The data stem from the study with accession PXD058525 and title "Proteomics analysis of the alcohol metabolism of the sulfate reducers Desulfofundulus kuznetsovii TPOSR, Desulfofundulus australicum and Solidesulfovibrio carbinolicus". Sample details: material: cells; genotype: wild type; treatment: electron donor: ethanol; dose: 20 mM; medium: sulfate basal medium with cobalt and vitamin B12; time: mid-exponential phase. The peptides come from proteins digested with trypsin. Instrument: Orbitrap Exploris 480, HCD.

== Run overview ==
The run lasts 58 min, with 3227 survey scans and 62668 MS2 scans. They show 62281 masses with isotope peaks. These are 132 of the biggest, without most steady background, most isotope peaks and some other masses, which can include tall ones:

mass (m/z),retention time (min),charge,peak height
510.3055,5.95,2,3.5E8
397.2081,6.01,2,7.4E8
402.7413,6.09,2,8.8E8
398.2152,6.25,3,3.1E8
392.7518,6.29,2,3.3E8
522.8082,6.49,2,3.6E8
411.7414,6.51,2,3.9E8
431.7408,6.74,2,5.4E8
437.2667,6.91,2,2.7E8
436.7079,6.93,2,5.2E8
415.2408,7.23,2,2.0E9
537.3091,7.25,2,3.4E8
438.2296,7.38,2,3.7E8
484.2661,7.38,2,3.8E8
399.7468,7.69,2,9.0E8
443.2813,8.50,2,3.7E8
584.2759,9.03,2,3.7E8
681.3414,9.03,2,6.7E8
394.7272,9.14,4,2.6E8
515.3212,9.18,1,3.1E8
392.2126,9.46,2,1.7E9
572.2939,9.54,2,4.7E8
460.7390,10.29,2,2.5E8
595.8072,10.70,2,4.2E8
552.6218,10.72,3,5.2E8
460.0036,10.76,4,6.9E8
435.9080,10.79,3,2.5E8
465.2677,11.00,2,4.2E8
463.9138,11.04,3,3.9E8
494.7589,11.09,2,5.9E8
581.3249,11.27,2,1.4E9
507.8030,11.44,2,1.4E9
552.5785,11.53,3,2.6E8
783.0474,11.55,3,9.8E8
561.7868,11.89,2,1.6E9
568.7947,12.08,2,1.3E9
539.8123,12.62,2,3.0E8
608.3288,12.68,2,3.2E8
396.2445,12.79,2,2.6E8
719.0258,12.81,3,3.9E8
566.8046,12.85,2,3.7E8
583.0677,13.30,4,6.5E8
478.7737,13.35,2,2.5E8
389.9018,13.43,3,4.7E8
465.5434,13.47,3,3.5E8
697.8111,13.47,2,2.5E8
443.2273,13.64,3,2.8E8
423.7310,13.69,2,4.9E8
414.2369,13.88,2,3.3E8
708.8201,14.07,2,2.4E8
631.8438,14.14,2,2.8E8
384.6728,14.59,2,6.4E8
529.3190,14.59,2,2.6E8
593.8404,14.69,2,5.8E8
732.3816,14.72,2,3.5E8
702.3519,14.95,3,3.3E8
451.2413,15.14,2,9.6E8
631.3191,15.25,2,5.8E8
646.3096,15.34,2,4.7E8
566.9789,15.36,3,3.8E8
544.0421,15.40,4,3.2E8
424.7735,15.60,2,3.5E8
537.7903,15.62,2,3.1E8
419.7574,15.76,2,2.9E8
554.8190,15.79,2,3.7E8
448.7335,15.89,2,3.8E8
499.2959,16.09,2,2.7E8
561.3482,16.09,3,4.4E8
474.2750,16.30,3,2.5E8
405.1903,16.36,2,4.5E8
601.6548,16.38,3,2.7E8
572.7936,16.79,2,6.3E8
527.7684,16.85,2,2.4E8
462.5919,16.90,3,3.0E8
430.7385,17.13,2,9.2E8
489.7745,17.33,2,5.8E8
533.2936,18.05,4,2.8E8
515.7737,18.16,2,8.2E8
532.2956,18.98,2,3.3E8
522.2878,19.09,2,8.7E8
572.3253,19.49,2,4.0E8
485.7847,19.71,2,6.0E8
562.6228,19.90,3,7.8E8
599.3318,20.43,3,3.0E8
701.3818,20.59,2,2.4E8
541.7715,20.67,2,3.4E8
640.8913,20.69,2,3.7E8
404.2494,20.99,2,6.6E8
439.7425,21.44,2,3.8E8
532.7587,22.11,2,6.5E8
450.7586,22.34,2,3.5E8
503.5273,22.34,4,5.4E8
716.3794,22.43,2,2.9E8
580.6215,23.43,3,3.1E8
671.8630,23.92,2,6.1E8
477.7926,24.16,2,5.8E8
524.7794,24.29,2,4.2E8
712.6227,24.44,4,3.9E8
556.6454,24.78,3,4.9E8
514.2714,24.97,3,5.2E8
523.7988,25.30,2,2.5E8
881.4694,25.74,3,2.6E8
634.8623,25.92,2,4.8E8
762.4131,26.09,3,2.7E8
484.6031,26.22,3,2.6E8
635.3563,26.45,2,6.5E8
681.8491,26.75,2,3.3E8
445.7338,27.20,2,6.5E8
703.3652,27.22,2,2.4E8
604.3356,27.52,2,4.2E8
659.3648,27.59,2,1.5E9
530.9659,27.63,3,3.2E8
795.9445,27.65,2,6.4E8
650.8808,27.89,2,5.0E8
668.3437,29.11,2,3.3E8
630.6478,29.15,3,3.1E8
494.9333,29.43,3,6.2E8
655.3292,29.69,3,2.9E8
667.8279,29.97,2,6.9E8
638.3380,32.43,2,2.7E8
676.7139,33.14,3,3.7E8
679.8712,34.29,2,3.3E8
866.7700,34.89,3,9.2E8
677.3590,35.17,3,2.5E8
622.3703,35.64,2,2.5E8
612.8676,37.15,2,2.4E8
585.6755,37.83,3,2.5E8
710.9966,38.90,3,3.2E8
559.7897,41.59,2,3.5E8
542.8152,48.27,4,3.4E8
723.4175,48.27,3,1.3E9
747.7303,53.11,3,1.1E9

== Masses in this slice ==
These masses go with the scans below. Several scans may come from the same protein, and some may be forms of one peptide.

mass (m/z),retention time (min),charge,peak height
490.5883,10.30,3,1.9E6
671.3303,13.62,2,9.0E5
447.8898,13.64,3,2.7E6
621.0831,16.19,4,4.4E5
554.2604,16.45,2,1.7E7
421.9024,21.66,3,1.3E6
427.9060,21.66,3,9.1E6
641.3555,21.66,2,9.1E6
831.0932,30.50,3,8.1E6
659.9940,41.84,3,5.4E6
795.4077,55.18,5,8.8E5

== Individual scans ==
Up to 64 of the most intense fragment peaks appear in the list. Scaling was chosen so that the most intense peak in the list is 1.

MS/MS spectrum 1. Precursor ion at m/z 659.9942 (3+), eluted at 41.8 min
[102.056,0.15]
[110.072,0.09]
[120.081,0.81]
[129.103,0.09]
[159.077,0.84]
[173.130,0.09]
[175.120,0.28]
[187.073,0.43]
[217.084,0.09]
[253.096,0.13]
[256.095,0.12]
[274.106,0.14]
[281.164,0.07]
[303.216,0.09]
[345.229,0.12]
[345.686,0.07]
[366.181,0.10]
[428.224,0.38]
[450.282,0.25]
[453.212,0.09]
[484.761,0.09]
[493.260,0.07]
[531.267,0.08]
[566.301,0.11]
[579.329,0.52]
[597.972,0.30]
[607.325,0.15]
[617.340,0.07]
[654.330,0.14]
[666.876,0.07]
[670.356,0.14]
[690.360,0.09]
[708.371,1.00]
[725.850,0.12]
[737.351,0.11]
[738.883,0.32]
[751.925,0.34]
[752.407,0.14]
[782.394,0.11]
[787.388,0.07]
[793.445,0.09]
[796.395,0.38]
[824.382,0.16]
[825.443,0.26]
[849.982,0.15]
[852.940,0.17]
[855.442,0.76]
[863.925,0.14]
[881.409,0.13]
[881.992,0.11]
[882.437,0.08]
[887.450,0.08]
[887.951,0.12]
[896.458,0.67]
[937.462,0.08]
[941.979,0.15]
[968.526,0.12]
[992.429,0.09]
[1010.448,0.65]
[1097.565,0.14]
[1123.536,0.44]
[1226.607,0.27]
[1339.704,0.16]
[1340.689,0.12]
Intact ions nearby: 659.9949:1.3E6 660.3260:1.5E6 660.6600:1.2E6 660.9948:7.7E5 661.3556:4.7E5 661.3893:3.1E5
Interpretation: DASIDHLEELFEEFKR 99%
Marked peaks:
- imm. E, 102.056
- imm. H, 110.072
- imm. F, 120.081
- a2, 159.077
- y1, 175.120
- b2, 187.073
- DH internal, 253.096
- b3-H2O, 256.095
- b3, 274.106
- y4-H2O++, 281.164
- y2, 303.216
- y5-H2O++, 345.686
- IDH internal, 366.181
- y6++, 428.224
- y3, 450.282
- SIDH internal, 453.212
- y7++, 484.761
- y4, 579.329
- y14+++, 597.972
- y10++, 670.356
- y5-H2O, 690.360
- y5, 708.371
- y11++, 738.883
- y12-H2O++, 787.388
- y12++, 796.395
- y13++, 852.940
- y6, 855.442
- b8, 881.409
- y14-H2O++, 887.450
- y14-NH3++, 887.951
- y14++, 896.458
- y7, 968.526
- b9-H2O, 992.429
- b9, 1010.448
- y8, 1097.565
- b10, 1123.536
- y9, 1226.607
- y10, 1339.704

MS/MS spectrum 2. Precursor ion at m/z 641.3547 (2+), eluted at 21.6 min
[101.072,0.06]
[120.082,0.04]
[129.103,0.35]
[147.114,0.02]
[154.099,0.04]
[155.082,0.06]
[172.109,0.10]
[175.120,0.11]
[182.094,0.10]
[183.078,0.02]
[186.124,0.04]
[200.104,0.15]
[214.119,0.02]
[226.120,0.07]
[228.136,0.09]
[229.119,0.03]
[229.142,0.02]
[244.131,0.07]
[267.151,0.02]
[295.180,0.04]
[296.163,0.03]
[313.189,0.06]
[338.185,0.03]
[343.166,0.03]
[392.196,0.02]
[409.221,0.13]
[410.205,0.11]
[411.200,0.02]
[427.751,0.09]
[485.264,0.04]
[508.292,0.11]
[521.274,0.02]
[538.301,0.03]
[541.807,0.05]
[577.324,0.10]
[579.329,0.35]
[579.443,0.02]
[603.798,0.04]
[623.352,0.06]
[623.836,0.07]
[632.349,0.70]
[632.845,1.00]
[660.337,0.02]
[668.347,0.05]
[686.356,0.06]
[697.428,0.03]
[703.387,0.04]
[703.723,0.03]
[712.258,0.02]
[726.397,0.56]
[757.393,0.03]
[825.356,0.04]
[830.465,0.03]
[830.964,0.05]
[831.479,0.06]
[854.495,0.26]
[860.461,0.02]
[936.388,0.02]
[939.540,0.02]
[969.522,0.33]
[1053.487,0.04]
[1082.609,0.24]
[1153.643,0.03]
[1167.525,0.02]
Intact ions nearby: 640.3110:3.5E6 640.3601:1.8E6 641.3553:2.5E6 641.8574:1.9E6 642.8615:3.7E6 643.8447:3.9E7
Interpretation: QALDKFAVAYR 99%
Marked peaks:
- a1, 101.072
- imm. F, 120.082
- a2, 172.109
- y1, 175.120
- b2-H2O, 182.094
- b2-NH3, 183.078
- b2, 200.104
- LD internal, 229.119
- DK internal, 244.131
- b3-H2O, 295.180
- b3-NH3, 296.163
- b3, 313.189
- y2, 338.185
- y3-NH3, 392.196
- y3, 409.221
- b4-H2O, 410.205
- y7++, 427.751
- y8++, 485.264
- y4, 508.292
- b5-H2O, 538.301
- y9++, 541.807
- y10++, 577.324
- y5, 579.329
- precursor-H2O++, 632.349
- precursor-NH3++, 632.845
- b6-NH3, 686.356
- b6, 703.387
- y6, 726.397
- b7-NH3, 757.393
- y7, 854.495
- y8, 969.522
- y9, 1082.609
- y10, 1153.643

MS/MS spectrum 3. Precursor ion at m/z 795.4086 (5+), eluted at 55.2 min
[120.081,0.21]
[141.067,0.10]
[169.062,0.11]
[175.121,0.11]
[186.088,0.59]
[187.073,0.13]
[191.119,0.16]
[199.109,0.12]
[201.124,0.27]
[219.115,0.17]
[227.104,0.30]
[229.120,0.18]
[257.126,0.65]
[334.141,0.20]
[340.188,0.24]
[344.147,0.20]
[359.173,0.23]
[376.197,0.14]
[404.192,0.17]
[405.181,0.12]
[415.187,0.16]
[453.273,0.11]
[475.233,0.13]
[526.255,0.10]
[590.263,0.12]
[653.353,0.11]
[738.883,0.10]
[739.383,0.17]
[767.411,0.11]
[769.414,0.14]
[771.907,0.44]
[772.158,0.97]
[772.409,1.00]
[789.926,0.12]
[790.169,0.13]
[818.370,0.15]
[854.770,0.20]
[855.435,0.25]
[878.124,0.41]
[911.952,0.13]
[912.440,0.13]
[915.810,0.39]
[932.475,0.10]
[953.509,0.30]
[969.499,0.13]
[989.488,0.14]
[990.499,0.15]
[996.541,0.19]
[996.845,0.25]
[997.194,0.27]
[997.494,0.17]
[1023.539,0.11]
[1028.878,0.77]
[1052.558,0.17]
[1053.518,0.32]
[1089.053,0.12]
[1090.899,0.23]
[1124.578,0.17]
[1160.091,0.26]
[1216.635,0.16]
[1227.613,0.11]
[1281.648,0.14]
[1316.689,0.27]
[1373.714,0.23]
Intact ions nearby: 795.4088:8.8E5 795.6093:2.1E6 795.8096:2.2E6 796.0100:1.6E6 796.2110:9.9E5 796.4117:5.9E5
Relative to scan 1, the neutral mass is about 1995.05 Da heavier. Shared peaks include scan 1's y1, y6 and y11++.
Interpretation: ANAFADIDAPELIAEIAAAKDASIDHLEELFEEFKR 99%
Marked peaks:
- imm. F, 120.081
- b2-NH3, 169.062
- y1, 175.121
- b2, 186.088
- AD internal, 187.073
- AF-CO internal, 191.119
- PE-CO internal, 199.109
- SI internal, 201.124
- AF internal, 219.115
- PE internal, 227.104
- DI internal, 229.120
- b3, 257.126
- FAD internal, 334.141
- PEL internal, 340.188
- DID internal, 344.147
- b4, 404.192
- AFAD internal, 405.181
- ADID internal, 415.187
- PELI internal, 453.273
- b5, 475.233
- b6, 590.263
- PELIAE internal, 653.353
- y11++, 738.883
- y11++ iso1, 739.383
- b8, 818.370
- y6, 855.435
- y23+++, 878.124
- y24+++, 915.810
- y25+++, 953.509
- y16++, 989.488
- y27+++, 1028.878
- y28+++, 1052.558
- y18++, 1089.053
- y29+++, 1090.899
- y19++, 1124.578
- y20++, 1160.091
- y21++, 1216.635
- y23++, 1316.689

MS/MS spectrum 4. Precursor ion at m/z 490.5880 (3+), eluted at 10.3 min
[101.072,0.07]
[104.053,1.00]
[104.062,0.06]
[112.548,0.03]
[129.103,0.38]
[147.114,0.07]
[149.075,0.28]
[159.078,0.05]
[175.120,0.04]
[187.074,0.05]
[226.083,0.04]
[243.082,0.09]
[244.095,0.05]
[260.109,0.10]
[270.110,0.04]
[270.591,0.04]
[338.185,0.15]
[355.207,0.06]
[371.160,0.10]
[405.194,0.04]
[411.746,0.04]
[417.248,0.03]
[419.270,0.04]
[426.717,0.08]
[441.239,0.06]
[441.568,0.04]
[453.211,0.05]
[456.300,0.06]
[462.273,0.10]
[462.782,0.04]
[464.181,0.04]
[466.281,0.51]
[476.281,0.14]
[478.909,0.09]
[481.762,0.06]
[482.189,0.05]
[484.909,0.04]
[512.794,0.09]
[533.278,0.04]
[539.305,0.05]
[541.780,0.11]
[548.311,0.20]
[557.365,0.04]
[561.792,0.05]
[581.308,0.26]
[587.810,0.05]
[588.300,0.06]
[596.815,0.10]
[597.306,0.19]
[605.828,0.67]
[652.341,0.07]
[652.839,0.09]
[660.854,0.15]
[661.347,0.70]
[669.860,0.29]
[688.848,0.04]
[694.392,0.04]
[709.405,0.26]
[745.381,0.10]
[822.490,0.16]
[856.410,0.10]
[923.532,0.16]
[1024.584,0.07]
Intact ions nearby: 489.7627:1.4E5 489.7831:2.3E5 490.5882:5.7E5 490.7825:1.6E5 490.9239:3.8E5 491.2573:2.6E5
Interpretation: MQDATTLKDYRK 99%
Marked peaks:
- imm. Q, 101.072
- imm. M, 104.053
- y1-H2O, 129.103
- y1, 147.114
- DA-CO internal, 159.078
- DA internal, 187.074
- b2-NH3, 243.082
- QD internal, 244.095
- b2, 260.109
- y5++, 355.207
- y6++, 411.746
- y7++, 462.273
- y3, 466.281
- precursor-NH3+++, 484.909
- y8++, 512.794
- y9-H2O++, 539.305
- y9++, 548.311
- y4, 581.308
- y10-H2O++, 596.815
- y10++, 605.828
- y11-H2O++, 660.854
- y11-NH3++, 661.347
- y11++, 669.860
- y5, 709.405
- y6, 822.490
- y7, 923.532
- y8, 1024.584

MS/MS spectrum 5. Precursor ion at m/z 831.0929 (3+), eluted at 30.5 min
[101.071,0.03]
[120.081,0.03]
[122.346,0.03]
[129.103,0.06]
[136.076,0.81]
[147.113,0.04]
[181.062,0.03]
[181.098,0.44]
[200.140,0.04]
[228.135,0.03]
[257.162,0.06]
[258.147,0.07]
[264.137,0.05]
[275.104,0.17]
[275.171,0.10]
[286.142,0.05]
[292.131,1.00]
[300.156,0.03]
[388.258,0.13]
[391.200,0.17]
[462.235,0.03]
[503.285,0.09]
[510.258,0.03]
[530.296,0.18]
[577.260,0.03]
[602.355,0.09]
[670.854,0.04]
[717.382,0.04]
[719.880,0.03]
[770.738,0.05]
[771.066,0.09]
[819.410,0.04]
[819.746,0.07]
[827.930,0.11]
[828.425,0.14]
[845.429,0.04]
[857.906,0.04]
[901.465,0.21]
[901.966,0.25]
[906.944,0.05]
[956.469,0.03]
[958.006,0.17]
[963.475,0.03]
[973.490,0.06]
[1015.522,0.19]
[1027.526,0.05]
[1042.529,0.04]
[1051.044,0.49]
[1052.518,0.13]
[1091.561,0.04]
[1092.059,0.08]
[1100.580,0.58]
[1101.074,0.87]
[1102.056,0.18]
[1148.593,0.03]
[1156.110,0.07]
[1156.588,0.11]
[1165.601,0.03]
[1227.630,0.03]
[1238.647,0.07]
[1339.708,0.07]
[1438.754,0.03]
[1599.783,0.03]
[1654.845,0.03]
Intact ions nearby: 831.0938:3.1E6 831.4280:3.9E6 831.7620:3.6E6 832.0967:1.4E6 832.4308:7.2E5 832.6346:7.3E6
Interpretation: YQVADLFSEVTHKQQDVDIQK 99%
Marked peaks:
- imm. Q, 101.071
- imm. F, 120.081
- y1-H2O, 129.103
- imm. Y, 136.076
- y1, 147.113
- QV-CO internal, 200.140
- QV internal, 228.135
- y2-H2O, 257.162
- y2-NH3, 258.147
- a2, 264.137
- b2-NH3, 275.104
- y2, 275.171
- VAD internal, 286.142
- b2, 292.131
- ADL internal, 300.156
- y3, 388.258
- b3, 391.200
- b4, 462.235
- y4, 503.285
- b5, 577.260
- y5, 602.355
- y6, 717.382
- y12++, 719.880
- b7-H2O, 819.410
- y14++, 827.930
- y7-NH3, 828.425
- y7, 845.429
- y15++, 901.465
- y15++ iso1, 901.966
- y8-NH3, 956.469
- y16++, 958.006
- y8, 973.490
- y17++, 1015.522
- y18-NH3++, 1042.529
- y18++, 1051.044
- b18++, 1052.518
- y19-H2O++, 1091.561
- y19-NH3++, 1092.059
- y19++, 1100.580
- y19++ iso1, 1101.074
- y20-NH3++, 1156.110
- y10, 1238.647
- y11, 1339.708
- y12, 1438.754
- y14, 1654.845

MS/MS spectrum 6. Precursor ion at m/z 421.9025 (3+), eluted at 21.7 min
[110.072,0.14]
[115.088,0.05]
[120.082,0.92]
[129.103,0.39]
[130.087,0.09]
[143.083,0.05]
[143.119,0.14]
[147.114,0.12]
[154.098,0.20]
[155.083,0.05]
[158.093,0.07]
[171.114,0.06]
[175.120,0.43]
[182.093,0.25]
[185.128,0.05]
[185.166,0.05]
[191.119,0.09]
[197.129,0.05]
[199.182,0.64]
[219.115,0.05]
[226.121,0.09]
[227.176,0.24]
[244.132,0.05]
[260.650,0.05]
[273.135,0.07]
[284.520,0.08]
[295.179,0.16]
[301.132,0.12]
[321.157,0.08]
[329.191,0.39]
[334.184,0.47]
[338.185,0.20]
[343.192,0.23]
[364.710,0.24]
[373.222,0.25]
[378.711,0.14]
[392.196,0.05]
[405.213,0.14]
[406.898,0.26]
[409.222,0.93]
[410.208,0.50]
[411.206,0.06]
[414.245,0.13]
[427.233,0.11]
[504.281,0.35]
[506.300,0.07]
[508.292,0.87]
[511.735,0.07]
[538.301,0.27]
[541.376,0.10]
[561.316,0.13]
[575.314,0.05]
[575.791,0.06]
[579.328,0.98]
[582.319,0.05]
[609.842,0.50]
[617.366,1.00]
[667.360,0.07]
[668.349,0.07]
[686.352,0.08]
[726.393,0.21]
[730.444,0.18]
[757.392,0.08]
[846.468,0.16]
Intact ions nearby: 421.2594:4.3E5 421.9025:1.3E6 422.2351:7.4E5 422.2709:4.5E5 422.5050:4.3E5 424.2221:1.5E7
Compared with scan 2, this peptide measures about 18.01 Da lighter. The peaks in common include scan 2's y1, y2, y3, y4, y5 and y6.
Interpretation: QALD[Dehydrated]KFAVAYR 75%
Marked peaks:
- imm. F, 120.082
- AV-CO internal, 143.119
- y1-NH3, 158.093
- AV internal, 171.114
- y1, 175.120
- b2-H2O, 182.093
- AL internal, 185.128
- FA-CO internal, 191.119
- FA internal, 219.115
- D[Dehydrated]K internal, 226.121
- b5-H2O++, 260.650
- b3-H2O, 295.179
- y2-NH3, 321.157
- b6-H2O++, 334.184
- y2, 338.185
- b6++, 343.192
- b7++, 378.711
- b4-H2O, 392.196
- AVAY internal, 405.213
- y3, 409.222
- b4, 410.208
- y4, 508.292
- b5, 538.301
- y5, 579.328
- b6-H2O, 667.360
- b6-NH3, 668.349
- y6, 726.393

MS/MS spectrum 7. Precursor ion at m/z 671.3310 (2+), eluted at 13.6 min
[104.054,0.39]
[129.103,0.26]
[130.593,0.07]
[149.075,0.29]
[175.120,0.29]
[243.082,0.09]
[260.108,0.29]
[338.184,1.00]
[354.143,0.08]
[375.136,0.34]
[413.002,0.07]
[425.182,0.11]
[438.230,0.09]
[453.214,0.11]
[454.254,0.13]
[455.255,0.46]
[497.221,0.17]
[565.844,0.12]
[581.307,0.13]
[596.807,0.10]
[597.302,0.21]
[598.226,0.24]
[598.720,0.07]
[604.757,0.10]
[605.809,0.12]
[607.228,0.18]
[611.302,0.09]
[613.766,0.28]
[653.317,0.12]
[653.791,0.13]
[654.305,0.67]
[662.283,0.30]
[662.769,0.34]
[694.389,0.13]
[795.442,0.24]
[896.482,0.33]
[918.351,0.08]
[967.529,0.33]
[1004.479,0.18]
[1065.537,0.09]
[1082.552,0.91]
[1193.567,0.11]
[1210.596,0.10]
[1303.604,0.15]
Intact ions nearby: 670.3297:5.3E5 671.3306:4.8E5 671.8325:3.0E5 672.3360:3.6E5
Against scan 4, the neutral mass is about 128.09 Da lighter. Recurring here: scan 4's b2. Shifted by that mass: scan 4's y3 to 338.184 (y2 here), y4 to 453.214 (y3 here), y5 to 581.307 (y4 here), y6 to 694.389 (y5 here), y7 to 795.442 (y6 here).
Interpretation: MQDATTLKDYR 99%
Marked peaks:
- imm. M, 104.054
- y1, 175.120
- b2-NH3, 243.082
- b2, 260.108
- y2, 338.184
- b3, 375.136
- y3, 453.214
- y4, 581.307
- y10-H2O++, 596.807
- y10-NH3++, 597.302
- y10++, 605.809
- y5, 694.389
- y6, 795.442
- y7, 896.482
- y8, 967.529
- b9, 1004.479
- y9-NH3, 1065.537
- y9, 1082.552

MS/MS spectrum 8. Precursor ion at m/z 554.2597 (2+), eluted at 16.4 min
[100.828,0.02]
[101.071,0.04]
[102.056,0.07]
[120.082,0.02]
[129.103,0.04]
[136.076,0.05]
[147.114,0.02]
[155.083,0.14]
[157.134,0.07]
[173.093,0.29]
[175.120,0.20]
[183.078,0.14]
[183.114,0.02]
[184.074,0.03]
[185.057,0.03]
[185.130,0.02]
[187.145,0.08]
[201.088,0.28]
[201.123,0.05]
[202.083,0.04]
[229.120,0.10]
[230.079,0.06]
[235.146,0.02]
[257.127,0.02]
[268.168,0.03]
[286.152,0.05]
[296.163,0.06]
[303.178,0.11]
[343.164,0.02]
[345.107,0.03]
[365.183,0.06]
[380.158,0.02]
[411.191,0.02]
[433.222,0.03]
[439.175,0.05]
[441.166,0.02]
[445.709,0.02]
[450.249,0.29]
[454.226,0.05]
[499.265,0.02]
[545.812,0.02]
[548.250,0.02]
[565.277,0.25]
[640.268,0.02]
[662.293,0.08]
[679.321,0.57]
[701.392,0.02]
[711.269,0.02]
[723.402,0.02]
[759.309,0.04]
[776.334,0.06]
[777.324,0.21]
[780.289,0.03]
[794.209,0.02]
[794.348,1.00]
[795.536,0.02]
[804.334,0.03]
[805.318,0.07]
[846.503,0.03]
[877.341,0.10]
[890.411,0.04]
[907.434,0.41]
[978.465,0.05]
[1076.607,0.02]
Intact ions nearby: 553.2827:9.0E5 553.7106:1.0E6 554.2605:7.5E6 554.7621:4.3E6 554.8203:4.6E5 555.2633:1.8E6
Interpretation: EALDNDFQR 99%
Marked peaks:
- imm. Q, 101.071
- a1, 102.056
- imm. F, 120.082
- AL-CO internal, 157.134
- a2, 173.093
- y1, 175.120
- b2-H2O, 183.078
- AL internal, 185.130
- b2, 201.088
- LD-CO internal, 201.123
- DN-CO internal, 202.083
- LD internal, 229.120
- DN internal, 230.079
- y2-NH3, 286.152
- b3-H2O, 296.163
- y2, 303.178
- LDN internal, 343.164
- DND internal, 345.107
- b4-H2O, 411.191
- y3-NH3, 433.222
- y7-NH3++, 445.709
- y3, 450.249
- y4-NH3, 548.250
- y4, 565.277
- b6-H2O, 640.268
- y5-NH3, 662.293
- y5, 679.321
- y6-H2O, 776.334
- y6-NH3, 777.324
- y6, 794.348
- y7-NH3, 890.411
- y7, 907.434
- y8, 978.465

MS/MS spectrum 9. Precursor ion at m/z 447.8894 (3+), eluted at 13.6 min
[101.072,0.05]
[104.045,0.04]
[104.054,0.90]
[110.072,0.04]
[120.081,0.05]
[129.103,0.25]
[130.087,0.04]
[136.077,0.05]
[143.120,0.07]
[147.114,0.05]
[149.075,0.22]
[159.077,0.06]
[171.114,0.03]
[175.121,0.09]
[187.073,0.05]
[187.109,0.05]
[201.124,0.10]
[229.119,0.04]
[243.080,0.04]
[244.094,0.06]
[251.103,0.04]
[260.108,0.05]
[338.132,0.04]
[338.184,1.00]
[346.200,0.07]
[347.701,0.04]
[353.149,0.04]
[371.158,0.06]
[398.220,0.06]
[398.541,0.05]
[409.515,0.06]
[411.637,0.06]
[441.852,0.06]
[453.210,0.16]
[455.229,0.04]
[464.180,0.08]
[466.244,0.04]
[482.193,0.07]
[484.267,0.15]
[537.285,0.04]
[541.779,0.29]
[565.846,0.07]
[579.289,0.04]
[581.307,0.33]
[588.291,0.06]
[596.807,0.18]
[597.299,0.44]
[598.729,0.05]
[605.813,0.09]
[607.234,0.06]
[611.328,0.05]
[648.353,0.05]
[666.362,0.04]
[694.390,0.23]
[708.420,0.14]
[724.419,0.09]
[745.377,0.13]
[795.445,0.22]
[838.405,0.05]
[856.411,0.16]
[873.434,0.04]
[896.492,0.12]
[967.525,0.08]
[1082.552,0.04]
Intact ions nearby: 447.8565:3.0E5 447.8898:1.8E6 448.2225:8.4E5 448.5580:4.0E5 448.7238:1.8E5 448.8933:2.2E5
The same neutral mass as scan 7, in a different charge state and at about the same time. Shared peaks include that scan's y3, y4, y5, y6, y7, y8, y9 and y10++.
Interpretation: MQDATTLKDYR 99%
Marked peaks:
- imm. Q, 101.072
- imm. M, 104.054
- imm. Y, 136.077
- DA-CO internal, 159.077
- y1, 175.121
- DA internal, 187.073
- b2-NH3, 243.080
- QD internal, 244.094
- b2, 260.108
- y2, 338.184
- y5++, 347.701
- y6++, 398.220
- y3, 453.210
- y8++, 484.267
- y9++, 541.779
- y4, 581.307
- y10-H2O++, 596.807
- y10-NH3++, 597.299
- y10++, 605.813
- y5, 694.390
- y6, 795.445
- y7, 896.492
- y8, 967.525
- y9, 1082.552
Probably co-isolated: GLIRPGGGPA, charge 2, m/z 447.76; its peaks: b2 171.114, y2 187.109, y6 455.229, y7 611.328, b8 708.420, y8 724.419

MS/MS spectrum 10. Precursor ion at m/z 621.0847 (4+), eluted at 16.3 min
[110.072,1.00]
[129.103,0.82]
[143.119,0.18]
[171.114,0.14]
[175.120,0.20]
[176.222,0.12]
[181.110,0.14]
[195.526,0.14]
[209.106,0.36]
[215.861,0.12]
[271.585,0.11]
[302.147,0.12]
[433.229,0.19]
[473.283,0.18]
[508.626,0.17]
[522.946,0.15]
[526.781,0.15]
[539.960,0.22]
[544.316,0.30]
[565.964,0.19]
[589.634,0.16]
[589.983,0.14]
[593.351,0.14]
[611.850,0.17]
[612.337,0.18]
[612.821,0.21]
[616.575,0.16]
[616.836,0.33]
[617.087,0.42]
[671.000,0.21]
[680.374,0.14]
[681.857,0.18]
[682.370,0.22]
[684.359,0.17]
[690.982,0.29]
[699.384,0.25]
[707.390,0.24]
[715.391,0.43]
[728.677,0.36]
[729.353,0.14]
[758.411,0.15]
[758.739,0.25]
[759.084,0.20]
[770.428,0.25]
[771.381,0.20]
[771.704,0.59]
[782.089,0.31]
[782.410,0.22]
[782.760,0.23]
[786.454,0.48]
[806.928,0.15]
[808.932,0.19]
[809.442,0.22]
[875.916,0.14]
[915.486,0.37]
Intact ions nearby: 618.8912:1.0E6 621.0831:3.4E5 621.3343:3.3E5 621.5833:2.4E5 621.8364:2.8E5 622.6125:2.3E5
Interpretation: HAEAAGTKVHLAATAHEANEIIAR 90%
Marked peaks:
- imm. H, 110.072
- y1, 175.120
- a2, 181.110
- b2, 209.106
- b9++, 433.229
- b16+++, 522.946
- y9++, 526.781
- b17+++, 565.964
- b18+++, 589.634
- y11++, 612.821
- precursor-H2O++++, 616.575
- precursor-NH3++++, 616.836
- precursor-NH3++++ iso1, 617.087
- b15++, 715.391
- y22+++, 758.411
- y22+++ iso1, 758.739
- y23+++, 782.089
- y7, 786.454
- y15++, 808.932
- y8, 915.486

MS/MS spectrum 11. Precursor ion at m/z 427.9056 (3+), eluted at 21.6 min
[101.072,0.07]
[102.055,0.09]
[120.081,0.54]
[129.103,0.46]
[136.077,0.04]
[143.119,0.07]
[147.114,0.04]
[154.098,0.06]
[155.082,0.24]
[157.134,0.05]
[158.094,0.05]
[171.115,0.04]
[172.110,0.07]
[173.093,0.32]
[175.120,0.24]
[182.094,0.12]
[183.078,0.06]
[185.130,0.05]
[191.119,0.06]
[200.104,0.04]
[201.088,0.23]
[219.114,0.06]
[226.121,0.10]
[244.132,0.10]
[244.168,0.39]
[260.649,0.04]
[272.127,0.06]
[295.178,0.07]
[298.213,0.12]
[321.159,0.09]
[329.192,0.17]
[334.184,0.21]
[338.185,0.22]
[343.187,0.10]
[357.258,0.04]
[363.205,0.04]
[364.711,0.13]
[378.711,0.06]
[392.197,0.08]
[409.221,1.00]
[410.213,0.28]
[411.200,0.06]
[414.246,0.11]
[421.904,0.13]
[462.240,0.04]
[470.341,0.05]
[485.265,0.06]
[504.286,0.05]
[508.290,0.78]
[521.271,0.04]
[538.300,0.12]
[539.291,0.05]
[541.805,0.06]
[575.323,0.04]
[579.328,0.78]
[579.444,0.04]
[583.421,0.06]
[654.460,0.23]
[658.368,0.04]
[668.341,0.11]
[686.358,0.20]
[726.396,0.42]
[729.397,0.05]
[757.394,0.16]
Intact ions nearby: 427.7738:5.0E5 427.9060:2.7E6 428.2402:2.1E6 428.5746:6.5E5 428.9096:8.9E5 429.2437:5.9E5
The same neutral mass as scan 2, in a different charge state and at about the same time. Shared peaks include that scan's y1, y2, y3, y4, y5, y6, y8++ and y9++.
Interpretation: QALDKFAVAYR 99%
Marked peaks:
- a1, 101.072
- imm. F, 120.081
- imm. Y, 136.077
- AV-CO internal, 143.119
- AL-CO internal, 157.134
- y1-NH3, 158.094
- AV internal, 171.115
- a2, 172.110
- y1, 175.120
- b2-H2O, 182.094
- b2-NH3, 183.078
- AL internal, 185.130
- FA-CO internal, 191.119
- b2, 200.104
- FA internal, 219.114
- DK internal, 244.132
- b3-H2O, 295.178
- y2-NH3, 321.159
- y2, 338.185
- b6-H2O++, 343.187
- b7-H2O++, 378.711
- y3-NH3, 392.197
- y3, 409.221
- precursor-H2O+++, 421.904
- DKFA internal, 462.240
- y8++, 485.265
- LDKF internal, 504.286
- y4, 508.290
- b5-H2O, 538.300
- y9++, 541.805
- y5, 579.328
- b6-NH3, 686.358
- y6, 726.396
- b7-NH3, 757.394

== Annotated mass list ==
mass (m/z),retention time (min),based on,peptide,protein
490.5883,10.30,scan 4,MQDATTLKDYRK,(Fe-S)-binding protein (A0A4P6HN49)
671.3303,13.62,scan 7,MQDATTLKDYR,(Fe-S)-binding protein (A0A4P6HN49)
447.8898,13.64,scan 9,MQDATTLKDYR,(Fe-S)-binding protein (A0A4P6HN49)
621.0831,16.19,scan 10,HAEAAGTKVHLAATAHEANEIIAR,(Fe-S)-binding protein (A0A4P6HN49)
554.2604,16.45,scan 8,EALDNDFQR,(Fe-S)-binding protein (A0A4P6HN49)
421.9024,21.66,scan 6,QALD[Dehydrated]KFAVAYR (uncertain),"(Fe-S)-binding protein (A0A4P6HN49), if the peptide is right"
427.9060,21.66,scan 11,QALDKFAVAYR,(Fe-S)-binding protein (A0A4P6HN49)
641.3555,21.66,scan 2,QALDKFAVAYR,(Fe-S)-binding protein (A0A4P6HN49)
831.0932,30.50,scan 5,YQVADLFSEVTHKQQDVDIQK,(Fe-S)-binding protein (A0A4P6HN49)
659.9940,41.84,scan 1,DASIDHLEELFEEFKR,(Fe-S)-binding protein (A0A4P6HN49)
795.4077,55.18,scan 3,ANAFADIDAPELIAEIAAAKDASIDHLEELFEEFKR,(Fe-S)-binding protein (A0A4P6HN49)

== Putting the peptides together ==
- Scans 1, 2, 3, 4, 5, 7, 8, 9, 10 and 11: 8 peptides of (Fe-S)-binding protein (C3Y92_09480, A0A4P6HN49, Solidesulfovibrio carbinolicus). These scans cover residues 1-12, 16-35, 39-98 and 162-182 of its 719 residues. Scan 6 may belong here too.